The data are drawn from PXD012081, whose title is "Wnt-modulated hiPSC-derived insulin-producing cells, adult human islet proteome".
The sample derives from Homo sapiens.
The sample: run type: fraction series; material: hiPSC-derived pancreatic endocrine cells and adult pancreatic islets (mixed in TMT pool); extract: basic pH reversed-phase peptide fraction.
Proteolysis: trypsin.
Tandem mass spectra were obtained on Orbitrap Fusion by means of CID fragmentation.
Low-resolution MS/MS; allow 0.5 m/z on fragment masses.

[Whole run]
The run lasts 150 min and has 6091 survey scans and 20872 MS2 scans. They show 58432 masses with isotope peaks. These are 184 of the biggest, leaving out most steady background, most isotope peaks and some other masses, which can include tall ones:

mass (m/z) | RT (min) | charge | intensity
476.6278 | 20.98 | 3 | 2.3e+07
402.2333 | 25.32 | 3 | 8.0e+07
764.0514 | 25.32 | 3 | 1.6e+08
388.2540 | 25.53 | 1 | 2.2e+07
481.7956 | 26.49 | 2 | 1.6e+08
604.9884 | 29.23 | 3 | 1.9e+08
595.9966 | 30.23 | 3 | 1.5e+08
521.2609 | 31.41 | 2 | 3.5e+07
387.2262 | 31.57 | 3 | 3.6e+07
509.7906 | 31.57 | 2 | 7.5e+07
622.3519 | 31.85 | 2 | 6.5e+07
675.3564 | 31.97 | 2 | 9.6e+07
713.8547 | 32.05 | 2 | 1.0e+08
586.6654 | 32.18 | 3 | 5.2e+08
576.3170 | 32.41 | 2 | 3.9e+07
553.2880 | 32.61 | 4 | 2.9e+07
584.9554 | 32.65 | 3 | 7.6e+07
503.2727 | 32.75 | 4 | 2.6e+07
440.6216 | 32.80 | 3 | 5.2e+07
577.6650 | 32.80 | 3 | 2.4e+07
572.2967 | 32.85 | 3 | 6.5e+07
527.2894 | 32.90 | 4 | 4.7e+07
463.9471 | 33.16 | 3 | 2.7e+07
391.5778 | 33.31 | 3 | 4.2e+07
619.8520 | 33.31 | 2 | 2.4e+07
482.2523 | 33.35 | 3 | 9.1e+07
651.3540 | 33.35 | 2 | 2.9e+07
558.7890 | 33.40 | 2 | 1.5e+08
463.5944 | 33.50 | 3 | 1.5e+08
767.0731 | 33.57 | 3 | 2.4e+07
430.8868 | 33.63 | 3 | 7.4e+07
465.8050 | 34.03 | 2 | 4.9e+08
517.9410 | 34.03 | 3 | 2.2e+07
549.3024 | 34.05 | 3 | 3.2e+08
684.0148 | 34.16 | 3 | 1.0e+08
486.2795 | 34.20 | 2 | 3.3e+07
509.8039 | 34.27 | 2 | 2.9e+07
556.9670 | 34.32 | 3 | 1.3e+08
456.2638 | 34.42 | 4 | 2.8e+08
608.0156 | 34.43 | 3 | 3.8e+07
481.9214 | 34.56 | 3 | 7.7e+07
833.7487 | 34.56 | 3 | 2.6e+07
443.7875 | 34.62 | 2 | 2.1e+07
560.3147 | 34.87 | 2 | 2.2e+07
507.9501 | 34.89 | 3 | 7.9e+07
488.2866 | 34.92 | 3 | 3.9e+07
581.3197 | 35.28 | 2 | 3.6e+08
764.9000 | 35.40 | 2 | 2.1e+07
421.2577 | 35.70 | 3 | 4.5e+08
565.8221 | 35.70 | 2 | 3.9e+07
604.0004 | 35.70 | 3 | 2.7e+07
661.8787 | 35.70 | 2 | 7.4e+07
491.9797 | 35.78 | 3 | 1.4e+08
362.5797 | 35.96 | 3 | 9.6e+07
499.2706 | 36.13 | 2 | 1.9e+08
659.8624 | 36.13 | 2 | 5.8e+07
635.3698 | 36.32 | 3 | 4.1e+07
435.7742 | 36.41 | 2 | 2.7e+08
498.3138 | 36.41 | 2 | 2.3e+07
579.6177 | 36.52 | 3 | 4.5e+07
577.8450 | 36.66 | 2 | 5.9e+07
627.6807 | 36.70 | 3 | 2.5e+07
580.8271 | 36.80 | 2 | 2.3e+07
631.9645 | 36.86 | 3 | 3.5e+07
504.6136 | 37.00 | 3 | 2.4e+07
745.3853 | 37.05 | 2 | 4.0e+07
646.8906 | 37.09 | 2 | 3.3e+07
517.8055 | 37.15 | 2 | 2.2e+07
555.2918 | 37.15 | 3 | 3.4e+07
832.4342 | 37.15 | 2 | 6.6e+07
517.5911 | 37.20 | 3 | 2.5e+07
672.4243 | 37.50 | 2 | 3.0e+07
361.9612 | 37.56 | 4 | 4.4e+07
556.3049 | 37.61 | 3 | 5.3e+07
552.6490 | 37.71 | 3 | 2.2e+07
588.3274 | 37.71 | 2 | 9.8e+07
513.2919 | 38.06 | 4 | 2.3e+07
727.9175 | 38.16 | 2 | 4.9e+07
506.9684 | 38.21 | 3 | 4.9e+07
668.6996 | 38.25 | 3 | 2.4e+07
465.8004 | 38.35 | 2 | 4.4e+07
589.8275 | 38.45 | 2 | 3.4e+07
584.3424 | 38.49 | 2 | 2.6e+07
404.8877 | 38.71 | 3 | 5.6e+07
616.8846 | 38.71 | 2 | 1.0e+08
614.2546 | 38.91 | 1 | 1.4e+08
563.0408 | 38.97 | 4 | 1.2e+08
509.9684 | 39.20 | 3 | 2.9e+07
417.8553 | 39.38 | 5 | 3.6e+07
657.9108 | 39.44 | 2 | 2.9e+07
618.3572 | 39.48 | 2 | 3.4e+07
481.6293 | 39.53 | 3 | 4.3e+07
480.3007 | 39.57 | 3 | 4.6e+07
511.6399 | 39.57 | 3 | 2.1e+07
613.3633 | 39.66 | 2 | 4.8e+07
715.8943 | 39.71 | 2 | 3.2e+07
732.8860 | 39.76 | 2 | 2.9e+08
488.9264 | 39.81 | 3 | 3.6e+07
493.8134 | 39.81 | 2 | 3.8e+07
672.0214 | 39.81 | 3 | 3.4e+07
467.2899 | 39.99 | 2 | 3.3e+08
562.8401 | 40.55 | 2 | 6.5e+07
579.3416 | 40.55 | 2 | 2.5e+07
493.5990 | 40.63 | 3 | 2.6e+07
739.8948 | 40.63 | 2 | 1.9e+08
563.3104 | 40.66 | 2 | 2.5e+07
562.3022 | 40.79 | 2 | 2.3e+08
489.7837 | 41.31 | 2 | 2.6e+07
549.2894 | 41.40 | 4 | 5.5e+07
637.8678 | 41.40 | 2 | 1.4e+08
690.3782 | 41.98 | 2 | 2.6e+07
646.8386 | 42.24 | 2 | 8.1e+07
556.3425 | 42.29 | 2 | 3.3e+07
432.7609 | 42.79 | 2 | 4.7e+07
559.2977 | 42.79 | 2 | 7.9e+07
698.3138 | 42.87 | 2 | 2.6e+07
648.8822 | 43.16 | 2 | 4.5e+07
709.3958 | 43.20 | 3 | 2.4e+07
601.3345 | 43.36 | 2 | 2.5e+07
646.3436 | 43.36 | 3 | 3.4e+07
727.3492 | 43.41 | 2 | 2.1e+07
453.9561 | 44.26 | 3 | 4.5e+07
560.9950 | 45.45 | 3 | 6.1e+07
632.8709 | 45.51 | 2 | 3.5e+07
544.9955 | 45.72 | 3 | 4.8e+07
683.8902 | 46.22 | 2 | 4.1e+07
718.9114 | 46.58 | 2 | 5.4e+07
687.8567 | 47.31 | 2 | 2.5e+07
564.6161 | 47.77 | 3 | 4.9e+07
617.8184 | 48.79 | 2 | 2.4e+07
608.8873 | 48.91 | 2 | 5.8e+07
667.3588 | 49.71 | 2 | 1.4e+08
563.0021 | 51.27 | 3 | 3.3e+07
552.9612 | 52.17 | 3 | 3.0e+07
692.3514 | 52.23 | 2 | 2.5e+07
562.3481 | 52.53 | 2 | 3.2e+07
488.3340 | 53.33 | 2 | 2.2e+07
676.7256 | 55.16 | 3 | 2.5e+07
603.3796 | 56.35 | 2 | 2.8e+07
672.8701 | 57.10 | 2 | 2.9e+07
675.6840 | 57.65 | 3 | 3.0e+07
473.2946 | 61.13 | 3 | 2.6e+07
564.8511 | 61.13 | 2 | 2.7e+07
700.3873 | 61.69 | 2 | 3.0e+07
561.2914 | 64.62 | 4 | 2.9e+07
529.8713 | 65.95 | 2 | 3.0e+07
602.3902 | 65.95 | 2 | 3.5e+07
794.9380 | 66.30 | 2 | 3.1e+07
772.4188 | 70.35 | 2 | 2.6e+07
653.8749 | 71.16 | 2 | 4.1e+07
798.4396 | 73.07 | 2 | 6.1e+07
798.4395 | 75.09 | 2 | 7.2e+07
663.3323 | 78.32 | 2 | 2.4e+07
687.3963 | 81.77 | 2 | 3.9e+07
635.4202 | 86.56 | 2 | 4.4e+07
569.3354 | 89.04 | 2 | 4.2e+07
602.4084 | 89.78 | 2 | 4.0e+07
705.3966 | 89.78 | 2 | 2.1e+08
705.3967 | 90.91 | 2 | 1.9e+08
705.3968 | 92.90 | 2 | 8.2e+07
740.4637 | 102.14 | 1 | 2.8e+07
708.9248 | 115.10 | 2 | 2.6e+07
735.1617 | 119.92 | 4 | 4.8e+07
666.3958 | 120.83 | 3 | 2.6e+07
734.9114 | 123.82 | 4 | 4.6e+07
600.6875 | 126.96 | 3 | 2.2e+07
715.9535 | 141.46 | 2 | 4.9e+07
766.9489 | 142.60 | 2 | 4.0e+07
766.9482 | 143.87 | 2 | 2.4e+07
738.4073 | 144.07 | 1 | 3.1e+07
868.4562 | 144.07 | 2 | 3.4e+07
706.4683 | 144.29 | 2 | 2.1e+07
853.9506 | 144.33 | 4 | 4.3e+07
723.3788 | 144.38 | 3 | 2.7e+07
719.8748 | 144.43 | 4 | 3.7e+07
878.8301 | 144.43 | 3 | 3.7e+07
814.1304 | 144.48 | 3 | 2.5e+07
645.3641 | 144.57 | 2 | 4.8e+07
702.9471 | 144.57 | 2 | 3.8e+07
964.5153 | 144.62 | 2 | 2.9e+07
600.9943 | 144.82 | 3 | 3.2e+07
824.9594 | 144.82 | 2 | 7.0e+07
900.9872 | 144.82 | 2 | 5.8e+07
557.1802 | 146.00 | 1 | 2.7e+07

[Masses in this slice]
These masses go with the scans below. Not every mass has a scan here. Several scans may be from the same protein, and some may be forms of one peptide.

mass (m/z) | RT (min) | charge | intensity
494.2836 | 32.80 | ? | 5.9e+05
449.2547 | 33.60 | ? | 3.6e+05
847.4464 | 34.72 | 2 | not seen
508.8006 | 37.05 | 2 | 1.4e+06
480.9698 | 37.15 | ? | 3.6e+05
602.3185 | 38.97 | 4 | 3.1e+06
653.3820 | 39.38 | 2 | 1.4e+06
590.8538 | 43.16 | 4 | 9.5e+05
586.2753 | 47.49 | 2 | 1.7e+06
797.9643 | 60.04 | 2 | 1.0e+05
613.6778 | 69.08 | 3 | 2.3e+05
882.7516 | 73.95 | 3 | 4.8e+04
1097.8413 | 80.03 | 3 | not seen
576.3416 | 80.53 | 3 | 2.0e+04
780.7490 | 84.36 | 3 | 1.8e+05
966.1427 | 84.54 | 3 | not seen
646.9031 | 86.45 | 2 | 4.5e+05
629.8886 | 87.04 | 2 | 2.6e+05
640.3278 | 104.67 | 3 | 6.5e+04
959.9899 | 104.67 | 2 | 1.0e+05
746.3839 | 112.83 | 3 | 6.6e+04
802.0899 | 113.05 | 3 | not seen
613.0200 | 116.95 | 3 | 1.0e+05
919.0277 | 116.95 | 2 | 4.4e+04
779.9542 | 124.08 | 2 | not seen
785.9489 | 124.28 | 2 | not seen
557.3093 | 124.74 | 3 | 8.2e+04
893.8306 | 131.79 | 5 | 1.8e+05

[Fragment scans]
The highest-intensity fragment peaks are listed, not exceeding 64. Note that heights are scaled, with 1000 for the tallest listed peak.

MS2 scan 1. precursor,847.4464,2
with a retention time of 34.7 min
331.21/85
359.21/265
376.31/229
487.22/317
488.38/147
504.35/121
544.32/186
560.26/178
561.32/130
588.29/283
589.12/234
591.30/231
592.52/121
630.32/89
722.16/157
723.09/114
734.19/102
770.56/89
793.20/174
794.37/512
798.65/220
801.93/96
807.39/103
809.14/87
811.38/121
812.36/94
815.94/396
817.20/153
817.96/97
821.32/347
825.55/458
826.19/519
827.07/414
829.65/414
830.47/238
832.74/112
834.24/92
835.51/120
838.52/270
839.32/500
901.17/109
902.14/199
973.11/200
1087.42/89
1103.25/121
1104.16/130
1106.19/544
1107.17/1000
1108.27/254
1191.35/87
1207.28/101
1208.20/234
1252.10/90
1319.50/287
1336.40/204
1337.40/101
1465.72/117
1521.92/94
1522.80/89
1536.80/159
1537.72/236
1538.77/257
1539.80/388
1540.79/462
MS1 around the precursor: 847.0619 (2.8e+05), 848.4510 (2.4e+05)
Call: [+229.1629]-EQTPSEAMSQK[+229.1629]
How sure: 99%
Fragment assignments:
331.21,a1
359.21,b1
376.31,y1
487.22,b2
504.35,y2
560.26,a3
588.29,b3
591.30,y3
838.52,parent-H2O²⁺
839.32,parent-NH3²⁺

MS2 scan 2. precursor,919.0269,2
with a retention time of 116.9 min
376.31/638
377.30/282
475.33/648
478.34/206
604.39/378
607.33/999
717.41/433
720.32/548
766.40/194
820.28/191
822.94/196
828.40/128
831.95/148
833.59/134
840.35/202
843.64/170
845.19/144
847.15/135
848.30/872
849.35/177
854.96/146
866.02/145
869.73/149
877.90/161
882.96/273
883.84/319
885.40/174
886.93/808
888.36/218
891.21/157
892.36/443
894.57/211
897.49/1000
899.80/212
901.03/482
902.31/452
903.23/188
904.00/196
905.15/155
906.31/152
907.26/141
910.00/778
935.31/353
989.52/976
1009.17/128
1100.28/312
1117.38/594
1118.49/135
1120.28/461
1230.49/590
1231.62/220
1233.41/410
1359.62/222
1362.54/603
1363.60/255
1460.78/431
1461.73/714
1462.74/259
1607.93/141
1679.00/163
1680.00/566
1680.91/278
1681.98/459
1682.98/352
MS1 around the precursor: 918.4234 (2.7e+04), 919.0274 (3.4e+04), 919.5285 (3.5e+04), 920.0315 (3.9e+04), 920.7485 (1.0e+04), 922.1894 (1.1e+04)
Call: [+229.1629]-FTELQSGQLEVK[+229.1629]
How sure: 99%
Fragment assignments:
376.31,y1
475.33,y2
478.34,b2
604.39,y3
607.33,b3
717.41,y4
720.32,b4
820.28,a5
828.40,y5-NH3
845.19,y5
848.30,b5
849.35,b5 isotope
885.40,y6-NH3
902.31,y6
903.23,y6 isotope
910.00,parent-H2O²⁺
935.31,b6
989.52,y7
1117.38,y8
1118.49,y8 isotope
1120.28,b8
1230.49,y9
1231.62,y9 isotope
1233.41,b9
1359.62,y10
1362.54,b10
1363.60,b10 isotope
1460.78,y11
1461.73,b11
1462.74,b11 isotope

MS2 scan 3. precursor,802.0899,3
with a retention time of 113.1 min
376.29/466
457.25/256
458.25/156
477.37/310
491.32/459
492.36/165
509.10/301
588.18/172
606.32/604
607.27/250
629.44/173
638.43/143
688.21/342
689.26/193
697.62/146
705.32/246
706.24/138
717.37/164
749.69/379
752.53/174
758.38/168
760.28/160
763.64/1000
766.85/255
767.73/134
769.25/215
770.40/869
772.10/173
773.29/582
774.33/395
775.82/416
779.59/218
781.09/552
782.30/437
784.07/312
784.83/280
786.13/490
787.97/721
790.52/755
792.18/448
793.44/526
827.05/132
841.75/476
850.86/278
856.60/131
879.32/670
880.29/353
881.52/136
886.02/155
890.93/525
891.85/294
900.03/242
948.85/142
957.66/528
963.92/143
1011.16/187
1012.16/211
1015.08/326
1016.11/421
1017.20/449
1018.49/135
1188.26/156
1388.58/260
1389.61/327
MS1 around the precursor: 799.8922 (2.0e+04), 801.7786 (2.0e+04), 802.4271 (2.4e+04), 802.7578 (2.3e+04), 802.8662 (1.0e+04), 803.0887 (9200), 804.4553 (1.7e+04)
Call: [+229.1629]-C[+57.0215]SGPGLPLYTLHSSVN[+0.9840]DK[+229.1629]
How sure: 99%
Fragment assignments:
376.29,y1
491.32,y2
492.36,y2 isotope
588.18,y3-H2O or b9²⁺
606.32,y3
607.27,y3 isotope
629.44,b10-H2O²⁺
638.43,b10²⁺
688.21,b5
689.26,b5 isotope
697.62,y10²⁺
705.32,y4
706.24,y4 isotope
763.64,b12²⁺
792.18,y5
879.32,y6
880.29,y6 isotope
900.03,b15²⁺
957.66,b16²⁺
1015.08,b17²⁺
1388.58,b11

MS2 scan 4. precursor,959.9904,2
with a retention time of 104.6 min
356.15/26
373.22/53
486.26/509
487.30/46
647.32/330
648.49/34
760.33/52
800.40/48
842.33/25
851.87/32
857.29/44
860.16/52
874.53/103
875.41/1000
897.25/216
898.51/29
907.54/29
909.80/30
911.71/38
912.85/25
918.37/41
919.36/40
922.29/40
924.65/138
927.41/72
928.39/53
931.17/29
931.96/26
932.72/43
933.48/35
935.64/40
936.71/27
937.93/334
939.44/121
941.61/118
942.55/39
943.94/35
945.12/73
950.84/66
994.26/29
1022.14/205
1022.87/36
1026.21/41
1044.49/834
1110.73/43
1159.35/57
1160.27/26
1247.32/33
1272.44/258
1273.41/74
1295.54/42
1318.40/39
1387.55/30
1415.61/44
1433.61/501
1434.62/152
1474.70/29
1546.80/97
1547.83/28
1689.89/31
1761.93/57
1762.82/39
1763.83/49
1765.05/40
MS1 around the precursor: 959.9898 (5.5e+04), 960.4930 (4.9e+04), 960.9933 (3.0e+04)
Call: [+229.1629]-SQSDLDFPGAADIPTR
How sure: 99%
Fragment assignments:
356.15,y3-NH3
373.22,y3
486.26,y4
487.30,y4 isotope
647.32,b4
648.49,b4 isotope
760.33,b5
800.40,y8
857.29,b6-H2O
875.41,b6
897.25,y9
1022.14,b7
1044.49,y10
1272.44,y12
1273.41,y12 isotope
1318.40,b11
1387.55,y13
1415.61,b12-H2O
1433.61,b12
1434.62,b12 isotope
1474.70,y14
1546.80,b13
1547.83,b13 isotope

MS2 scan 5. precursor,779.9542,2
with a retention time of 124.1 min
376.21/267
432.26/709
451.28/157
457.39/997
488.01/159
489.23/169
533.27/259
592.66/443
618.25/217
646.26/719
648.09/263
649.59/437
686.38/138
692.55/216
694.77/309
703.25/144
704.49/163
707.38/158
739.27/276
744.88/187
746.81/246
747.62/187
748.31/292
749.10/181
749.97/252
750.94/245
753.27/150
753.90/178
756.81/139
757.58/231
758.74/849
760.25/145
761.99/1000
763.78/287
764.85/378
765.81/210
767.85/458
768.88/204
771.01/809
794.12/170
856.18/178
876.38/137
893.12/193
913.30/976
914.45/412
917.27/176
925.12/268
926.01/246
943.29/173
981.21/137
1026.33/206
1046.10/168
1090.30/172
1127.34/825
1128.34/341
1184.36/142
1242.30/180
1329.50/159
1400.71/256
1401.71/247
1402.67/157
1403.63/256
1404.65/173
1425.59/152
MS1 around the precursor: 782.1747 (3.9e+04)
Call: [+229.1629]-SN[+0.9840]TLPISLQSIR
How sure: 98%
Fragment assignments:
432.26,b2
457.39,y8²⁺
533.27,b3
618.25,a4
646.26,b4
686.38,y6-NH3
703.25,y6
771.01,parent-H2O²⁺
913.30,y8
914.45,y8 isotope
943.29,b7
1026.33,y9
1127.34,y10
1128.34,y10 isotope

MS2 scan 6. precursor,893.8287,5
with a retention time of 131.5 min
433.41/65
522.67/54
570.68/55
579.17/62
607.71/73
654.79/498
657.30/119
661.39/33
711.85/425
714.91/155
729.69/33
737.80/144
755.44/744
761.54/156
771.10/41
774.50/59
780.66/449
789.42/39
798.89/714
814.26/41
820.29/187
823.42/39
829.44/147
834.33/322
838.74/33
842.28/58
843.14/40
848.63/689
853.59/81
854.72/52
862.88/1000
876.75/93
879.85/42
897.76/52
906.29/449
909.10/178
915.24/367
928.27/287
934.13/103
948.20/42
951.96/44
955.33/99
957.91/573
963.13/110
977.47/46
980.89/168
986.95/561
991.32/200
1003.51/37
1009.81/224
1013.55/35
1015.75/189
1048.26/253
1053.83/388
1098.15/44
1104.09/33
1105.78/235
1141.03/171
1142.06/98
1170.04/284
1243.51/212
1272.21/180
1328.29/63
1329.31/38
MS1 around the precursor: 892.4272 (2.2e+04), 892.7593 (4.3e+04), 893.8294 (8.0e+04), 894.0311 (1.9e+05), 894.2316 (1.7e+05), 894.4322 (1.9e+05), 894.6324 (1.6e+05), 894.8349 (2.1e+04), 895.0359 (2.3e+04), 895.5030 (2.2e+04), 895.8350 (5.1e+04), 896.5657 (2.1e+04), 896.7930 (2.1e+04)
Call: [+229.1629]-SHTAGSLC[+57.0215]IGVDPNRNWDAGFGLSGASSNPC[+57.0215]SETYHGK[+229.1629]
How sure: 99%
Fragment assignments:
433.41,y2
657.30,b11²⁺
820.29,b14²⁺
829.44,b21³⁺
834.33,y5
934.13,b25³⁺
955.33,b16²⁺
957.91,b26³⁺
1015.75,b28³⁺
1048.26,b17²⁺
1053.83,b29³⁺
1105.78,b18²⁺
1141.03,b19²⁺
1170.04,b20²⁺
1243.51,b21²⁺
1328.29,b23²⁺

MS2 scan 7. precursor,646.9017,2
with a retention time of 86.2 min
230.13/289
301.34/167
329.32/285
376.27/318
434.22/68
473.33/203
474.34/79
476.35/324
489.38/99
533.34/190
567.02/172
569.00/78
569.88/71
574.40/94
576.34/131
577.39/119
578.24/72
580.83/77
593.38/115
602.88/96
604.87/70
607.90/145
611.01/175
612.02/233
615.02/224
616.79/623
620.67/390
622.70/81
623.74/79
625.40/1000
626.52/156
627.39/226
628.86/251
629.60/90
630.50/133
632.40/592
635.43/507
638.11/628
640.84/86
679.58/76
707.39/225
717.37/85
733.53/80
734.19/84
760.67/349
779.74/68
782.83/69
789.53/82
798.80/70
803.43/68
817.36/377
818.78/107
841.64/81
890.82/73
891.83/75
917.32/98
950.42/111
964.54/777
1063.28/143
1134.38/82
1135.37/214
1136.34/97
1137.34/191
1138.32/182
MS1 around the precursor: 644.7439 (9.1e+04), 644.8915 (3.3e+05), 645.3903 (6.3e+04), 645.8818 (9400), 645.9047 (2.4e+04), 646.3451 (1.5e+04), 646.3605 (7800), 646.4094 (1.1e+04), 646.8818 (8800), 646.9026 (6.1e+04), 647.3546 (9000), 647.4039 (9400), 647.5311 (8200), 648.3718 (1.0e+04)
Call: [+229.1629]-VFGPSSLK[+229.1629]
How sure: 99%
Fragment assignments:
301.34,a1
329.32,b1
376.27,y1
476.35,b2
489.38,y2
533.34,b3
576.34,y3
630.50,b4
638.11,parent-H2O²⁺
717.37,b5
760.67,y5
817.36,y6
964.54,y7

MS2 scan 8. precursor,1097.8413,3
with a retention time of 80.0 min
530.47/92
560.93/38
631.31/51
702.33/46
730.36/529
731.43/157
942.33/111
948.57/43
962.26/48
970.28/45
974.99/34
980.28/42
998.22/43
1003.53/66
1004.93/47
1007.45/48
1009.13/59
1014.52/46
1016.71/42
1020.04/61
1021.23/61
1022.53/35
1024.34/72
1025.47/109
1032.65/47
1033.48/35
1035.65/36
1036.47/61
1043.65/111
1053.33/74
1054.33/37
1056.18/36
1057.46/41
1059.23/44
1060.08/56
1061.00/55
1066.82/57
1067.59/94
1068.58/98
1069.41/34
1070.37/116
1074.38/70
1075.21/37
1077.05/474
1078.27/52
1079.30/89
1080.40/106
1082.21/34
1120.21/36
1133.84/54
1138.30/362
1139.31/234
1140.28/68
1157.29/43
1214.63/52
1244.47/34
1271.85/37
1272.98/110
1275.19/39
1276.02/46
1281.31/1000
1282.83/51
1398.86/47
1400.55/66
Call: [+229.1629]-ANDTVPPTIPYNQSYDQNTGGSYNSSDR at M+1
How sure: 90%
Fragment assignments:
631.31,b4
730.36,b5
731.43,b5 isotope
942.33,y9
1003.53,b16²⁺
1025.47,b8
1067.59,b17²⁺
1077.05,y19²⁺
1281.31,y23²⁺
1398.86,b11
1400.55,y13

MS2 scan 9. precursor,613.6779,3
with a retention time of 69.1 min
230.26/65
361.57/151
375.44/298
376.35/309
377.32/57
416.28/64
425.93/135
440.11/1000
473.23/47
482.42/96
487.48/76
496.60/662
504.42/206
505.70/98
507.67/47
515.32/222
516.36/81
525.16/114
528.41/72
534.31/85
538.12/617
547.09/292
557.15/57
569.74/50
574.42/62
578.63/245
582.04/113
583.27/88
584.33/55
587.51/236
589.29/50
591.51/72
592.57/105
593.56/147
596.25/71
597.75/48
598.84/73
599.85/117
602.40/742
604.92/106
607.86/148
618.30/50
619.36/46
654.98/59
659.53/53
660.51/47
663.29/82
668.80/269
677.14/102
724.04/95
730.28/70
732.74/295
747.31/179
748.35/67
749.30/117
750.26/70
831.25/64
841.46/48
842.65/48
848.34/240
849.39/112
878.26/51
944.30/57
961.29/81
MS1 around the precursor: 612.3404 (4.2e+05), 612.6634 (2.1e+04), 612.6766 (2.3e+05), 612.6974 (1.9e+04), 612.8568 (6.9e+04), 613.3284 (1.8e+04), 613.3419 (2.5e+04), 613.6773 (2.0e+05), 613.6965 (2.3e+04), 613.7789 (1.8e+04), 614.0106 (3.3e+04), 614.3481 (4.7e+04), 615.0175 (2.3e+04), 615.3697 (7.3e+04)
Call: [+229.1629]-WVPHELTENQK[+229.1629]
How sure: 99%
Fragment assignments:
375.44,b4²⁺
376.35,y1
377.32,y1 isotope
416.28,b1
440.11,b5²⁺
496.60,b6²⁺
504.42,y2
515.32,b2
516.36,b2 isotope
547.09,b7²⁺
602.40,b8-H2O²⁺
607.86,parent-H2O³⁺
618.30,y3
663.29,y9²⁺
668.80,b9²⁺
732.74,b10²⁺
747.31,y4
748.35,y4 isotope
749.30,b4
750.26,b4 isotope
848.34,y5
849.39,y5 isotope

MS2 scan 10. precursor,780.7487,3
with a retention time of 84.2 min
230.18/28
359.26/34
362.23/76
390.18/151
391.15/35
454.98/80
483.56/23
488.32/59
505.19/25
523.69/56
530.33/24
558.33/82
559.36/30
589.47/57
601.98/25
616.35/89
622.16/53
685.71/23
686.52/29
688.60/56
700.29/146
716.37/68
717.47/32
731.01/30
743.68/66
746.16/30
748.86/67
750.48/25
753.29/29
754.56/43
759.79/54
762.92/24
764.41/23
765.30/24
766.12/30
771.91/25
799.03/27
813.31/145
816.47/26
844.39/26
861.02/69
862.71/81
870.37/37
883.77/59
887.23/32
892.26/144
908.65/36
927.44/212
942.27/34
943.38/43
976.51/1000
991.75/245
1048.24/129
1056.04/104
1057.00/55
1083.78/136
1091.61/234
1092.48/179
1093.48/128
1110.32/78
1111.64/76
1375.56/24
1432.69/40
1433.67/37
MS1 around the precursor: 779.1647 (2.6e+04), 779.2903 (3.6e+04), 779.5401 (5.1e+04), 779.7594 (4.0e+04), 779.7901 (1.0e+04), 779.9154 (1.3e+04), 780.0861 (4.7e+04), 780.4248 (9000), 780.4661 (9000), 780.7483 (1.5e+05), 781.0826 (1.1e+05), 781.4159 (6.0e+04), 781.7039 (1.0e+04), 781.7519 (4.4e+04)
Call: [+229.1629]-C[+57.0215]PAPPRGPPAPAPEVEELAR
How sure: 99%
Fragment assignments:
359.26,y3
362.23,a1
390.18,b1
391.15,b1 isotope
454.98,b6²⁺
488.32,y4
558.33,b3
559.36,b3 isotope
688.60,y13²⁺
700.29,b12²⁺
716.37,y6
717.47,y6 isotope
813.31,b14²⁺
862.71,b15²⁺
892.26,y17²⁺
908.65,b6
927.44,y18²⁺ or b16²⁺
976.51,y19²⁺
991.75,b17²⁺
1048.24,b18²⁺
1083.78,b19²⁺
1375.56,y13
1432.69,y14
1433.67,y14 isotope

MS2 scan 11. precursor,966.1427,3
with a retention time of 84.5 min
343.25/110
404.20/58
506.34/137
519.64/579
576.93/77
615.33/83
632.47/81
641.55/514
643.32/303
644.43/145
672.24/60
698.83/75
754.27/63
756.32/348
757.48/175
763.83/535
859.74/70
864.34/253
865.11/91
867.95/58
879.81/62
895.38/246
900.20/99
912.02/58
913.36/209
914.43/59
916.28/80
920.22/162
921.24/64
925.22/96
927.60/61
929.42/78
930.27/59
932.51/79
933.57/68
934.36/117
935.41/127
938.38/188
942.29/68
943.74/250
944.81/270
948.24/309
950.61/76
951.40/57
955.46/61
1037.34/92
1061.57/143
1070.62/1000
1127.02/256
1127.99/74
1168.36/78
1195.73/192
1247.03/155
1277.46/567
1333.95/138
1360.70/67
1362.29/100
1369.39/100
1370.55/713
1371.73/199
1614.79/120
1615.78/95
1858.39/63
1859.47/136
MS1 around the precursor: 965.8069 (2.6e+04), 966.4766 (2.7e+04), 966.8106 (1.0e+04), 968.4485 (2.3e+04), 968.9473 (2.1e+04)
Call: [+229.1629]-IYHLPDAESDEDEDFK[+229.1629]EQTR at M+1
How sure: 99%
Fragment assignments:
343.25,b1
404.20,y3
506.34,b2
615.33,a3
641.55,y8²⁺
643.32,b3
644.43,b3 isotope
698.83,y9²⁺
754.27,y10-H2O²⁺
756.32,b4
757.48,b4 isotope
763.83,y10²⁺
864.34,y12²⁺
950.61,b6-H2O
955.46,y14-H2O²⁺
1037.34,y6
1061.57,y16-H2O²⁺
1070.62,y16²⁺
1127.02,y17²⁺
1168.36,b8
1195.73,y18²⁺
1247.03,b17²⁺
1277.46,y19²⁺
1370.55,b10
1371.73,b10 isotope
1614.79,b12
1615.78,b12 isotope

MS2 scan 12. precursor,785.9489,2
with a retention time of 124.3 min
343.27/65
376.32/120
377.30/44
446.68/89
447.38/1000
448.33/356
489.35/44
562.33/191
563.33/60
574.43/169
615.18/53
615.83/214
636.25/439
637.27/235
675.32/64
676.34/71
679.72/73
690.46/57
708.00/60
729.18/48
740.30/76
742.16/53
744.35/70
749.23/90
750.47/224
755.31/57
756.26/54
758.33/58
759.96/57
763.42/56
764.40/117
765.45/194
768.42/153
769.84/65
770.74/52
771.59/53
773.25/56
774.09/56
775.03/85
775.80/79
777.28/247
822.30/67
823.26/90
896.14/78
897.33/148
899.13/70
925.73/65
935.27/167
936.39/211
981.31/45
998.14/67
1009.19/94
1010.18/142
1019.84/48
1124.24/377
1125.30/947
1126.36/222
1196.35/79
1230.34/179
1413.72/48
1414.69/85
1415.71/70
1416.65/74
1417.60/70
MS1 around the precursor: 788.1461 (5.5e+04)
Call: [+229.1629]-GAYDIFLN[+0.9840]AK[+229.1629]
How sure: 99%
Fragment assignments:
376.32,y1
377.30,y1 isotope
447.38,y2
448.33,y2 isotope
562.33,y3
563.33,y3 isotope
636.25,b4
637.27,b4 isotope
675.32,y4
749.23,b5
822.30,y5
935.27,y6
1124.24,b8

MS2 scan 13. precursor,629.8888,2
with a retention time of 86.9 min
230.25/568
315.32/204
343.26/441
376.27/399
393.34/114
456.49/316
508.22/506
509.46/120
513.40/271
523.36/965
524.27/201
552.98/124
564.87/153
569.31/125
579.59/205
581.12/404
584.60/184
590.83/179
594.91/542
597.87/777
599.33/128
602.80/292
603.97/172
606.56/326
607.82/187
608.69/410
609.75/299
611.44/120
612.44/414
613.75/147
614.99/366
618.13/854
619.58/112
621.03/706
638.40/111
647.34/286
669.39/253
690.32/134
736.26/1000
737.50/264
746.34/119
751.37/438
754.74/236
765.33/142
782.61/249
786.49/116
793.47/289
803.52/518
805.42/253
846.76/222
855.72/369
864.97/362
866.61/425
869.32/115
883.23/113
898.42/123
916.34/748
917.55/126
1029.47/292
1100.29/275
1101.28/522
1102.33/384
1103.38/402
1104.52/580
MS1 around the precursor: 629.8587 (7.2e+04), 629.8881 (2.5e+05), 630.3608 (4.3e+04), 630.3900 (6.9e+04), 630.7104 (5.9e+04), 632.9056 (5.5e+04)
Call: [+229.1629]-ILGVGISTGGR
How sure: 99%
Fragment assignments:
315.32,a1
343.26,b1
456.49,b2
513.40,b3
612.44,b4
621.03,parent-H2O²⁺
647.34,y7
669.39,b5
746.34,y8
782.61,b6
786.49,y9-NH3
803.52,y9
898.42,y10-H2O
916.34,y10

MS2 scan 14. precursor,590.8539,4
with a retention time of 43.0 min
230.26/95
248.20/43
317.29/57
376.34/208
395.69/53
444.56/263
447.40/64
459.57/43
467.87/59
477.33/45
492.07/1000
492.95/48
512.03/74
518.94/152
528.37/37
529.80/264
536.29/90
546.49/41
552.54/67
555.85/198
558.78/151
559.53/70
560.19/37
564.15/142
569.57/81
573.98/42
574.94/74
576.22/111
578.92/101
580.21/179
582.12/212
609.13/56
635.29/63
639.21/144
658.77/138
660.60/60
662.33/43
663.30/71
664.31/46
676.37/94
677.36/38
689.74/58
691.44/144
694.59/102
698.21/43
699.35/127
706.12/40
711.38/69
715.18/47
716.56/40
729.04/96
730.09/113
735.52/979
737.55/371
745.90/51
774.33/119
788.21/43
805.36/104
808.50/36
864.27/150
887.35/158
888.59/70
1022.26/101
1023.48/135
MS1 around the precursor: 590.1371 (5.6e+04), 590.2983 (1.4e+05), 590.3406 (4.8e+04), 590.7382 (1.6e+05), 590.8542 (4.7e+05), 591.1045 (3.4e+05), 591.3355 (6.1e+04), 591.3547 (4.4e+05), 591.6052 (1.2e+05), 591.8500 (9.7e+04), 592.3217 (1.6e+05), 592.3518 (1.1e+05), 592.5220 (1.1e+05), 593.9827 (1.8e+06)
Call: [+229.1629]-K[+229.1629]QGDGGK[+229.1629]DLPTEAK[+229.1629]
How sure: 99%
Fragment assignments:
376.34,y1
444.56,b4²⁺ or y6²⁺
447.40,y2
492.07,y10³⁺ or b8³⁺
529.80,b9³⁺
576.22,y3
737.55,y10²⁺ or b8²⁺
774.33,y5

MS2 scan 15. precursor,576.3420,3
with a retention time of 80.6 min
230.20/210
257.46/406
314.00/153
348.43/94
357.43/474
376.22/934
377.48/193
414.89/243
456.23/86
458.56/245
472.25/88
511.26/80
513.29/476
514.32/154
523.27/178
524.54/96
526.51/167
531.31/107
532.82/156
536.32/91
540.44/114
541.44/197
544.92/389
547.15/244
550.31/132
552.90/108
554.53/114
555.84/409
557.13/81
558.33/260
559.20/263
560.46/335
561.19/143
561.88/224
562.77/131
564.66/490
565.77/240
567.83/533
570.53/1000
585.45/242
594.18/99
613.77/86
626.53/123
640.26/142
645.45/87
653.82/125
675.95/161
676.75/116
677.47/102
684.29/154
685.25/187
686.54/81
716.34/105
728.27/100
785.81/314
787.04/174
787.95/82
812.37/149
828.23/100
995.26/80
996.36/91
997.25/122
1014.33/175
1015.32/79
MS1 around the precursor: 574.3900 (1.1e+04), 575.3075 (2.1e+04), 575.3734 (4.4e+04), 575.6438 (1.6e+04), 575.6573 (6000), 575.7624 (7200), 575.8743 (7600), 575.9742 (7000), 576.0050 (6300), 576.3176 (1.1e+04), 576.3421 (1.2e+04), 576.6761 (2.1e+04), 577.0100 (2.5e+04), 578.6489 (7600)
Call: [+229.1629]-LIEVQSN[+0.9840]SLHK[+229.1629]
How sure: 98%
Fragment assignments:
257.46,y2²⁺
357.43,y4²⁺
376.22,y1
414.89,y5²⁺
456.23,b2
458.56,y6²⁺
513.29,y2
514.32,y2 isotope
570.53,parent-H2O³⁺
585.45,b3
626.53,y3
812.37,b5

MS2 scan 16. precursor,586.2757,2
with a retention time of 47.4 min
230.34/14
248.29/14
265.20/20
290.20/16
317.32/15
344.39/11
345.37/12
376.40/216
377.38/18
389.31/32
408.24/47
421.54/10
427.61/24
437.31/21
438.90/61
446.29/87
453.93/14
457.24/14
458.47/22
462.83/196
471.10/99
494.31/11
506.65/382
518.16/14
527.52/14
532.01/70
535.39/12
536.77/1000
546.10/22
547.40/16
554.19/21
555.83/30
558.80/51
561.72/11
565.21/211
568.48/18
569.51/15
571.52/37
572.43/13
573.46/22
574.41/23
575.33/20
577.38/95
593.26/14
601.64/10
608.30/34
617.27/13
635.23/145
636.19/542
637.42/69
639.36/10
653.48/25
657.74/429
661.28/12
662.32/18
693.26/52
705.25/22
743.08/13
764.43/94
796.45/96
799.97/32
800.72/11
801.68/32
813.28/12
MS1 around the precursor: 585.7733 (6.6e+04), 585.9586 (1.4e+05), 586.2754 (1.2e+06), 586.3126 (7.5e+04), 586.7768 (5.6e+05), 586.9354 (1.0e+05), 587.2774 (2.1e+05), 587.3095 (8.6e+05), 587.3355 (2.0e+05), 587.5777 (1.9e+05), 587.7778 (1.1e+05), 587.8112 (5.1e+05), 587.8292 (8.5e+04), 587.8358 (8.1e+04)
Call: no confident match

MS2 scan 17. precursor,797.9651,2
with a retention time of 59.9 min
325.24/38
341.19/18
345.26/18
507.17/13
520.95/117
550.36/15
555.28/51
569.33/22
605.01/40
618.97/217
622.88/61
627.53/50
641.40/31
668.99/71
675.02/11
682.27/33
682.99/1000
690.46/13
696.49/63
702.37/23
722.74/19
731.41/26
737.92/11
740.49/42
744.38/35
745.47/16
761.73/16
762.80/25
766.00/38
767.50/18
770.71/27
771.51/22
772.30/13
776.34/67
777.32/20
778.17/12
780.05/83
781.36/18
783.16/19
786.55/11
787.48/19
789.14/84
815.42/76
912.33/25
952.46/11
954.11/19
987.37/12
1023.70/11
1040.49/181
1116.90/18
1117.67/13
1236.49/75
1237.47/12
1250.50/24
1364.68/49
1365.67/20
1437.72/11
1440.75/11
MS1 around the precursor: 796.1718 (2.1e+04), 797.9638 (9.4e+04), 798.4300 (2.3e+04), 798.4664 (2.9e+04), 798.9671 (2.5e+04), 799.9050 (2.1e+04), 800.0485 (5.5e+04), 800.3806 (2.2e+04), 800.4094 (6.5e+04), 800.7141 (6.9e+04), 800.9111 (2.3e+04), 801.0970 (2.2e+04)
Call: [+229.1629]-EPVAGDAVPGPK[+229.1629]
How sure: 60%
Alternative assignments: other - 40%
Fragment assignments:
520.95,y9²⁺
555.28,b3
618.97,y11²⁺
627.53,y4
682.99,b5
789.14,parent-H2O²⁺
912.33,y7
1040.49,y9
1236.49,y11
1237.47,y11 isotope

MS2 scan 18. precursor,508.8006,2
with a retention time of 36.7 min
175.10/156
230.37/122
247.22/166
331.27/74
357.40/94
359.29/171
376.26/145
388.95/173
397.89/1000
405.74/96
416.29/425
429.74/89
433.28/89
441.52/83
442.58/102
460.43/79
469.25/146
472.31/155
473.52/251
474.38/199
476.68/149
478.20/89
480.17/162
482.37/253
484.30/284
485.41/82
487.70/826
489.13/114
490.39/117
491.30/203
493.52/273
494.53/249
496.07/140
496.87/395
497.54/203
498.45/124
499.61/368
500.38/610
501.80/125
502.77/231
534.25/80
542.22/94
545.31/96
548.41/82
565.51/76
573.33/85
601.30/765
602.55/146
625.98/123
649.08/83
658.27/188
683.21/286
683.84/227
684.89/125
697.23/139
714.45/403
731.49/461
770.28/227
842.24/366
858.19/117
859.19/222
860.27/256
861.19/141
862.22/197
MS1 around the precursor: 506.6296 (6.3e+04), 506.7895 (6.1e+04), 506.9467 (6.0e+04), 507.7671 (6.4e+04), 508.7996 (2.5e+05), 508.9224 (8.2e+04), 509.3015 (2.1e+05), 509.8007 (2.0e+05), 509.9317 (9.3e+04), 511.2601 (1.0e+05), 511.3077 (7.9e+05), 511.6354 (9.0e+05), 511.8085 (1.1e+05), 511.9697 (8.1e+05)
Call: [+229.1629]-EGEIALR
How sure: 55%
Alternative assignments: [+229.1629]-ELADLAR - 20%; [+229.1629]-EGIVVDR - 15%
Another sequence also explains some of the peaks.
Fragment assignments under the best match:
175.10,y1
331.27,a1
359.29,y3 or b1
416.29,b2
472.31,y4
499.61,parent-H2O²⁺
545.31,b3
601.30,y5
658.27,y6 or b4
842.24,b6

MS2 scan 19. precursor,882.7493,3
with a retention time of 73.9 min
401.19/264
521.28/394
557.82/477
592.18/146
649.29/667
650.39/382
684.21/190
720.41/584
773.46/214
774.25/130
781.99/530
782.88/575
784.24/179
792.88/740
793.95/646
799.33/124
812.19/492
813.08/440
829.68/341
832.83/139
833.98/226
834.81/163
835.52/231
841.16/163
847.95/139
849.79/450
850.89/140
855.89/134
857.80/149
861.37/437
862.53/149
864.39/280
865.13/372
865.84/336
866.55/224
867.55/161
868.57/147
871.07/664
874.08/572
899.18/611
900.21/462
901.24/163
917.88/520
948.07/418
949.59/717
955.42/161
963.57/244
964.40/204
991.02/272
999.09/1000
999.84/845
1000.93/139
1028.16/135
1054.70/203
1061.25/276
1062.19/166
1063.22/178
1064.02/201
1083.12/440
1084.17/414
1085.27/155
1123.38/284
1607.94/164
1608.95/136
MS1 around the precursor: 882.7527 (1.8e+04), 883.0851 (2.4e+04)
Call: [+229.1629]-GNPGEQSPSPEQFINNAGAGDSSR at M+1
How sure: 35%
Alternative assignments: [+229.1629]-GNPGEQSPSPEQFINN[+0.9840]AGAGDSSR - 35%; [+229.1629]-GNPGEQSPSPEQFIN[+0.9840]NAGAGDSSR - 10%; other - 20%
Fragment assignments under the best match:
401.19,b2
521.28,y5
592.18,y6
649.29,y7
684.21,b5
720.41,y8
781.99,y15²⁺
792.88,b13²⁺
812.19,b6
833.98,y9
849.79,b14²⁺
874.08,y17²⁺
899.18,b7
917.88,y18²⁺
948.07,y10
963.57,b16²⁺
999.09,b17²⁺
1061.25,y11
1062.19,y11 isotope
1063.22,b19²⁺
1123.38,y22²⁺

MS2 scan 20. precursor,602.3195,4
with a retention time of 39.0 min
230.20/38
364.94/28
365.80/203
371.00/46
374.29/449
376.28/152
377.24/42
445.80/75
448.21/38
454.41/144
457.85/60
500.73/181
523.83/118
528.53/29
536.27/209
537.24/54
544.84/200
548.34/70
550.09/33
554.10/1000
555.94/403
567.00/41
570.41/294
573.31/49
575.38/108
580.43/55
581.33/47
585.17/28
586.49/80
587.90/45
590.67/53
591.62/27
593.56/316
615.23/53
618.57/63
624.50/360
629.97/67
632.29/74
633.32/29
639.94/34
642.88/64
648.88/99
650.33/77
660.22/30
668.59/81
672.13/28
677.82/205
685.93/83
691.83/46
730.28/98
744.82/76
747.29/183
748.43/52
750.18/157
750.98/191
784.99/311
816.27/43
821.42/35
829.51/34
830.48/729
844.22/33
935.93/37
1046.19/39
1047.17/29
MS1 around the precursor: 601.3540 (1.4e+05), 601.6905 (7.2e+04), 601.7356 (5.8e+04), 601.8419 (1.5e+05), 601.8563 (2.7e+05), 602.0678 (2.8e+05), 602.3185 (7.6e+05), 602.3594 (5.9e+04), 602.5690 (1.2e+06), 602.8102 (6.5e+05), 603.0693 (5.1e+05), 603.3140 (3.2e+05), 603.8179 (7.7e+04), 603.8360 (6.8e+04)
Call: [+229.1629]-IHSGEK[+229.1629]PYEC[+57.0215]PNC[+57.0215]K[+229.1629]
How sure: 99%
Fragment assignments:
374.29,y4²⁺
376.28,y1
454.41,y5²⁺
500.73,b9³⁺
536.27,y2
537.24,y2 isotope
554.10,b10³⁺
555.94,b6²⁺
586.49,b11³⁺
624.50,b4 or b12³⁺
632.29,y3-H2O
648.88,y8²⁺
650.33,y3
685.93,b8²⁺
730.28,y4-NH3
747.29,y4
748.43,y4 isotope
750.18,b9²⁺
830.48,b10²⁺
935.93,b12²⁺

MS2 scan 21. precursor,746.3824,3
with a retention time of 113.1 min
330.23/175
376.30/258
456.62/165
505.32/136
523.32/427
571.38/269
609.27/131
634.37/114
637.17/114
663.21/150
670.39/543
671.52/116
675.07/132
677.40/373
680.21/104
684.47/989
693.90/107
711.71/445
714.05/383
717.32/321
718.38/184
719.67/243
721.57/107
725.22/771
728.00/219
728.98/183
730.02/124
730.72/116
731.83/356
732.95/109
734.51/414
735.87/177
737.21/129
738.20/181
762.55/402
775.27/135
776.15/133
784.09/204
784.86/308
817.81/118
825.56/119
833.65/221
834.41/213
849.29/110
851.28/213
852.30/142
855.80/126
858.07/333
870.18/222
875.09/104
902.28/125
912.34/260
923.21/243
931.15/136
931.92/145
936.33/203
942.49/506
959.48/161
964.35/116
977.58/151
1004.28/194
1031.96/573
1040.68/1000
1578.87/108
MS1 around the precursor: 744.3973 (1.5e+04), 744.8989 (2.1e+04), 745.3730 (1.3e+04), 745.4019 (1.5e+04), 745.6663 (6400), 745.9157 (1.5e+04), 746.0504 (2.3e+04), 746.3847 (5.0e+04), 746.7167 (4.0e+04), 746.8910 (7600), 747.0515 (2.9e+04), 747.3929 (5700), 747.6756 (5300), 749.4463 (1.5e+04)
Call: [+229.1629]-YQLQSQENFEAFM[+15.9949]K[+229.1629]
How sure: 99%
Fragment assignments:
376.30,y1
505.32,y2-H2O
523.32,y2
634.37,b3
670.39,y3
671.52,y3 isotope
684.47,b9²⁺
762.55,b4
784.86,b11²⁺
858.07,b12²⁺
923.21,y13²⁺
931.92,b13²⁺
959.48,b6-H2O
977.58,b6

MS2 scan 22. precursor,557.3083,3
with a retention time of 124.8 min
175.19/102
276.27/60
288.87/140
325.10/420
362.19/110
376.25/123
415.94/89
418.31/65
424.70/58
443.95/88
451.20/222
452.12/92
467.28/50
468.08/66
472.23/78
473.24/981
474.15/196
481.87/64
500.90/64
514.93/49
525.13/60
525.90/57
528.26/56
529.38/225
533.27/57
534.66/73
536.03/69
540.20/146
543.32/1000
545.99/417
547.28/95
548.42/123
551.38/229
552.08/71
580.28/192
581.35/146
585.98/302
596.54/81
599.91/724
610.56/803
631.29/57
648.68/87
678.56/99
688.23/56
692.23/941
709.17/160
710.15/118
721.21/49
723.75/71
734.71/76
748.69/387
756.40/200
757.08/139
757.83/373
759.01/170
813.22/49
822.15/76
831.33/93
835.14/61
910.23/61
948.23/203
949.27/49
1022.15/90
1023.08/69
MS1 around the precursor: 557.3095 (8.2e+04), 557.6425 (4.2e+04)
Call: [+229.1629]-FRDLSIEEYIR
How sure: 99%
Fragment assignments:
175.19,y1
325.10,b3²⁺
415.94,b5-H2O²⁺
424.70,b5²⁺
451.20,y3
452.12,y3 isotope
472.23,b6-H2O²⁺
533.27,b2
545.99,b7²⁺
551.38,parent-H2O³⁺
580.28,y4
610.56,b8²⁺
631.29,b3-NH3
692.23,b9²⁺
709.17,y5
748.69,b10²⁺

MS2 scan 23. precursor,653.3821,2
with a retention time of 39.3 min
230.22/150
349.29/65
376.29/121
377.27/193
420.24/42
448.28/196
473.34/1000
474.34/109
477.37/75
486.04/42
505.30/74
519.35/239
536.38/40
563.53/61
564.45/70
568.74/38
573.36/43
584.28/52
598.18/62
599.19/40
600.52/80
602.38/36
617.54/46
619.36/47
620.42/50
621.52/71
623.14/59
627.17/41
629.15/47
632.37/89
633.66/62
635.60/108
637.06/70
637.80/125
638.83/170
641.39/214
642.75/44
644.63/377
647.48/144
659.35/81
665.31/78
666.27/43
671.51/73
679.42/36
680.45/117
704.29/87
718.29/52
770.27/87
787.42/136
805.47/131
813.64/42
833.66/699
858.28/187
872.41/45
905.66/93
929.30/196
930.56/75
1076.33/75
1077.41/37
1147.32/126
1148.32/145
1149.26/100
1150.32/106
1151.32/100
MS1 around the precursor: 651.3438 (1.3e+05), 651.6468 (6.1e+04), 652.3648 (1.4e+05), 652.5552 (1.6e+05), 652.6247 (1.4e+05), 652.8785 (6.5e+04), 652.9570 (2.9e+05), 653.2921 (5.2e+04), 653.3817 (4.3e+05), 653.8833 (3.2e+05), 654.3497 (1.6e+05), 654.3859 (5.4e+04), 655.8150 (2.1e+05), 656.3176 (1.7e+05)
Call: [+229.1629]-FAAQGEPK[+229.1629]
How sure: 99%
Fragment assignments:
349.29,a1
376.29,y1
377.27,b1
420.24,a2
448.28,b2
473.34,y2
474.34,y2 isotope
519.35,b3
584.28,y3-H2O
602.38,y3
619.36,a4
641.39,y4-H2O
644.63,parent-H2O²⁺
647.48,b4
659.35,y4
704.29,b5
787.42,y5
805.47,a6
930.56,b7

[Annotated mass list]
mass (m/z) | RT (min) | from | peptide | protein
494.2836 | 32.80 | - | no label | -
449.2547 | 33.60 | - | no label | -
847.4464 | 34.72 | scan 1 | [+229.1629]-EQTPSEAMSQK[+229.1629] | SARG
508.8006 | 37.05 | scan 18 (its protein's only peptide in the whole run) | [+229.1629]-EGEIALR (uncertain) | ACSM4, if the peptide is right (rests on one peptide)
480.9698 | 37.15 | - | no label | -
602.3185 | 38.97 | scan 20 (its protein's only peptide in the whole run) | [+229.1629]-IHSGEK[+229.1629]PYEC[+57.0215]PNC[+57.0215]K[+229.1629] | ZEB1 (or a close relative) (rests on one peptide)
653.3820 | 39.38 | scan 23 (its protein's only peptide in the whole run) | [+229.1629]-FAAQGEPK[+229.1629] | SLC25A19 (rests on one peptide)
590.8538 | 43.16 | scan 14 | [+229.1629]-K[+229.1629]QGDGGK[+229.1629]DLPTEAK[+229.1629] | VPS33A
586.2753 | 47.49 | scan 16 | no label | -
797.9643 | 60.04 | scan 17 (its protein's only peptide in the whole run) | [+229.1629]-EPVAGDAVPGPK[+229.1629] (uncertain) | VGF, if the peptide is right (rests on one peptide)
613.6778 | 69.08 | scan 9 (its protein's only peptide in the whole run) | [+229.1629]-WVPHELTENQK[+229.1629] | SETMAR (rests on one peptide)
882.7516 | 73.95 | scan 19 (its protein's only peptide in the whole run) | [+229.1629]-GNPGEQSPSPEQFINNAGAGDSSR at M+1 (only a guess) | CEP41, if the peptide is right (rests on one peptide)
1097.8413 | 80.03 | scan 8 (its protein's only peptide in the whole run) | [+229.1629]-ANDTVPPTIPYNQSYDQNTGGSYNSSDR at M+1 | ROBO1 (rests on one peptide)
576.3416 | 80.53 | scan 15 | [+229.1629]-LIEVQSN[+0.9840]SLHK[+229.1629] | ERMP1
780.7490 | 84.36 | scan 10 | [+229.1629]-C[+57.0215]PAPPRGPPAPAPEVEELAR | NES
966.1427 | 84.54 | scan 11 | [+229.1629]-IYHLPDAESDEDEDFK[+229.1629]EQTR at M+1 | SEPTIN2
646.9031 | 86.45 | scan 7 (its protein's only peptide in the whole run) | [+229.1629]-VFGPSSLK[+229.1629] | RLF (rests on one peptide)
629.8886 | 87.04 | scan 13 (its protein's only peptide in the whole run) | [+229.1629]-ILGVGISTGGR | GNE (rests on one peptide)
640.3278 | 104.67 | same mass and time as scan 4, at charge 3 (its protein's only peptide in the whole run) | [+229.1629]-SQSDLDFPGAADIPTR | MAP4 (rests on one peptide)
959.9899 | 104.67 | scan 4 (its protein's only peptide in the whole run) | [+229.1629]-SQSDLDFPGAADIPTR | MAP4 (rests on one peptide)
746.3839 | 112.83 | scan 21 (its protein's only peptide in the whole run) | [+229.1629]-YQLQSQENFEAFM[+15.9949]K[+229.1629] | FABP1 (rests on one peptide)
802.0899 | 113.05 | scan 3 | [+229.1629]-C[+57.0215]SGPGLPLYTLHSSVN[+0.9840]DK[+229.1629] | DPP4
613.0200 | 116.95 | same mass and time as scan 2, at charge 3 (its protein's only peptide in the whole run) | [+229.1629]-FTELQSGQLEVK[+229.1629] | ANOS1 (rests on one peptide)
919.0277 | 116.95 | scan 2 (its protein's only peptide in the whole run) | [+229.1629]-FTELQSGQLEVK[+229.1629] | ANOS1 (rests on one peptide)
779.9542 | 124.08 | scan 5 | [+229.1629]-SN[+0.9840]TLPISLQSIR | LRPPRC
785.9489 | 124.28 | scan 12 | [+229.1629]-GAYDIFLN[+0.9840]AK[+229.1629] | LRPPRC
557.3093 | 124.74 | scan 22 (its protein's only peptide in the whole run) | [+229.1629]-FRDLSIEEYIR | RARS2 (rests on one peptide)
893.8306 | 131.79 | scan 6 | [+229.1629]-SHTAGSLC[+57.0215]IGVDPNRNWDAGFGLSGASSNPC[+57.0215]SETYHGK[+229.1629] | CPA1

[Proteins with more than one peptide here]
- Scans 5 and 12: 2 peptides of Leucine-rich PPR motif-containing protein, mitochondrial (LRPPRC, P42704). These scans cover residues 530-541 and 1050-1059 of its 1394 residues.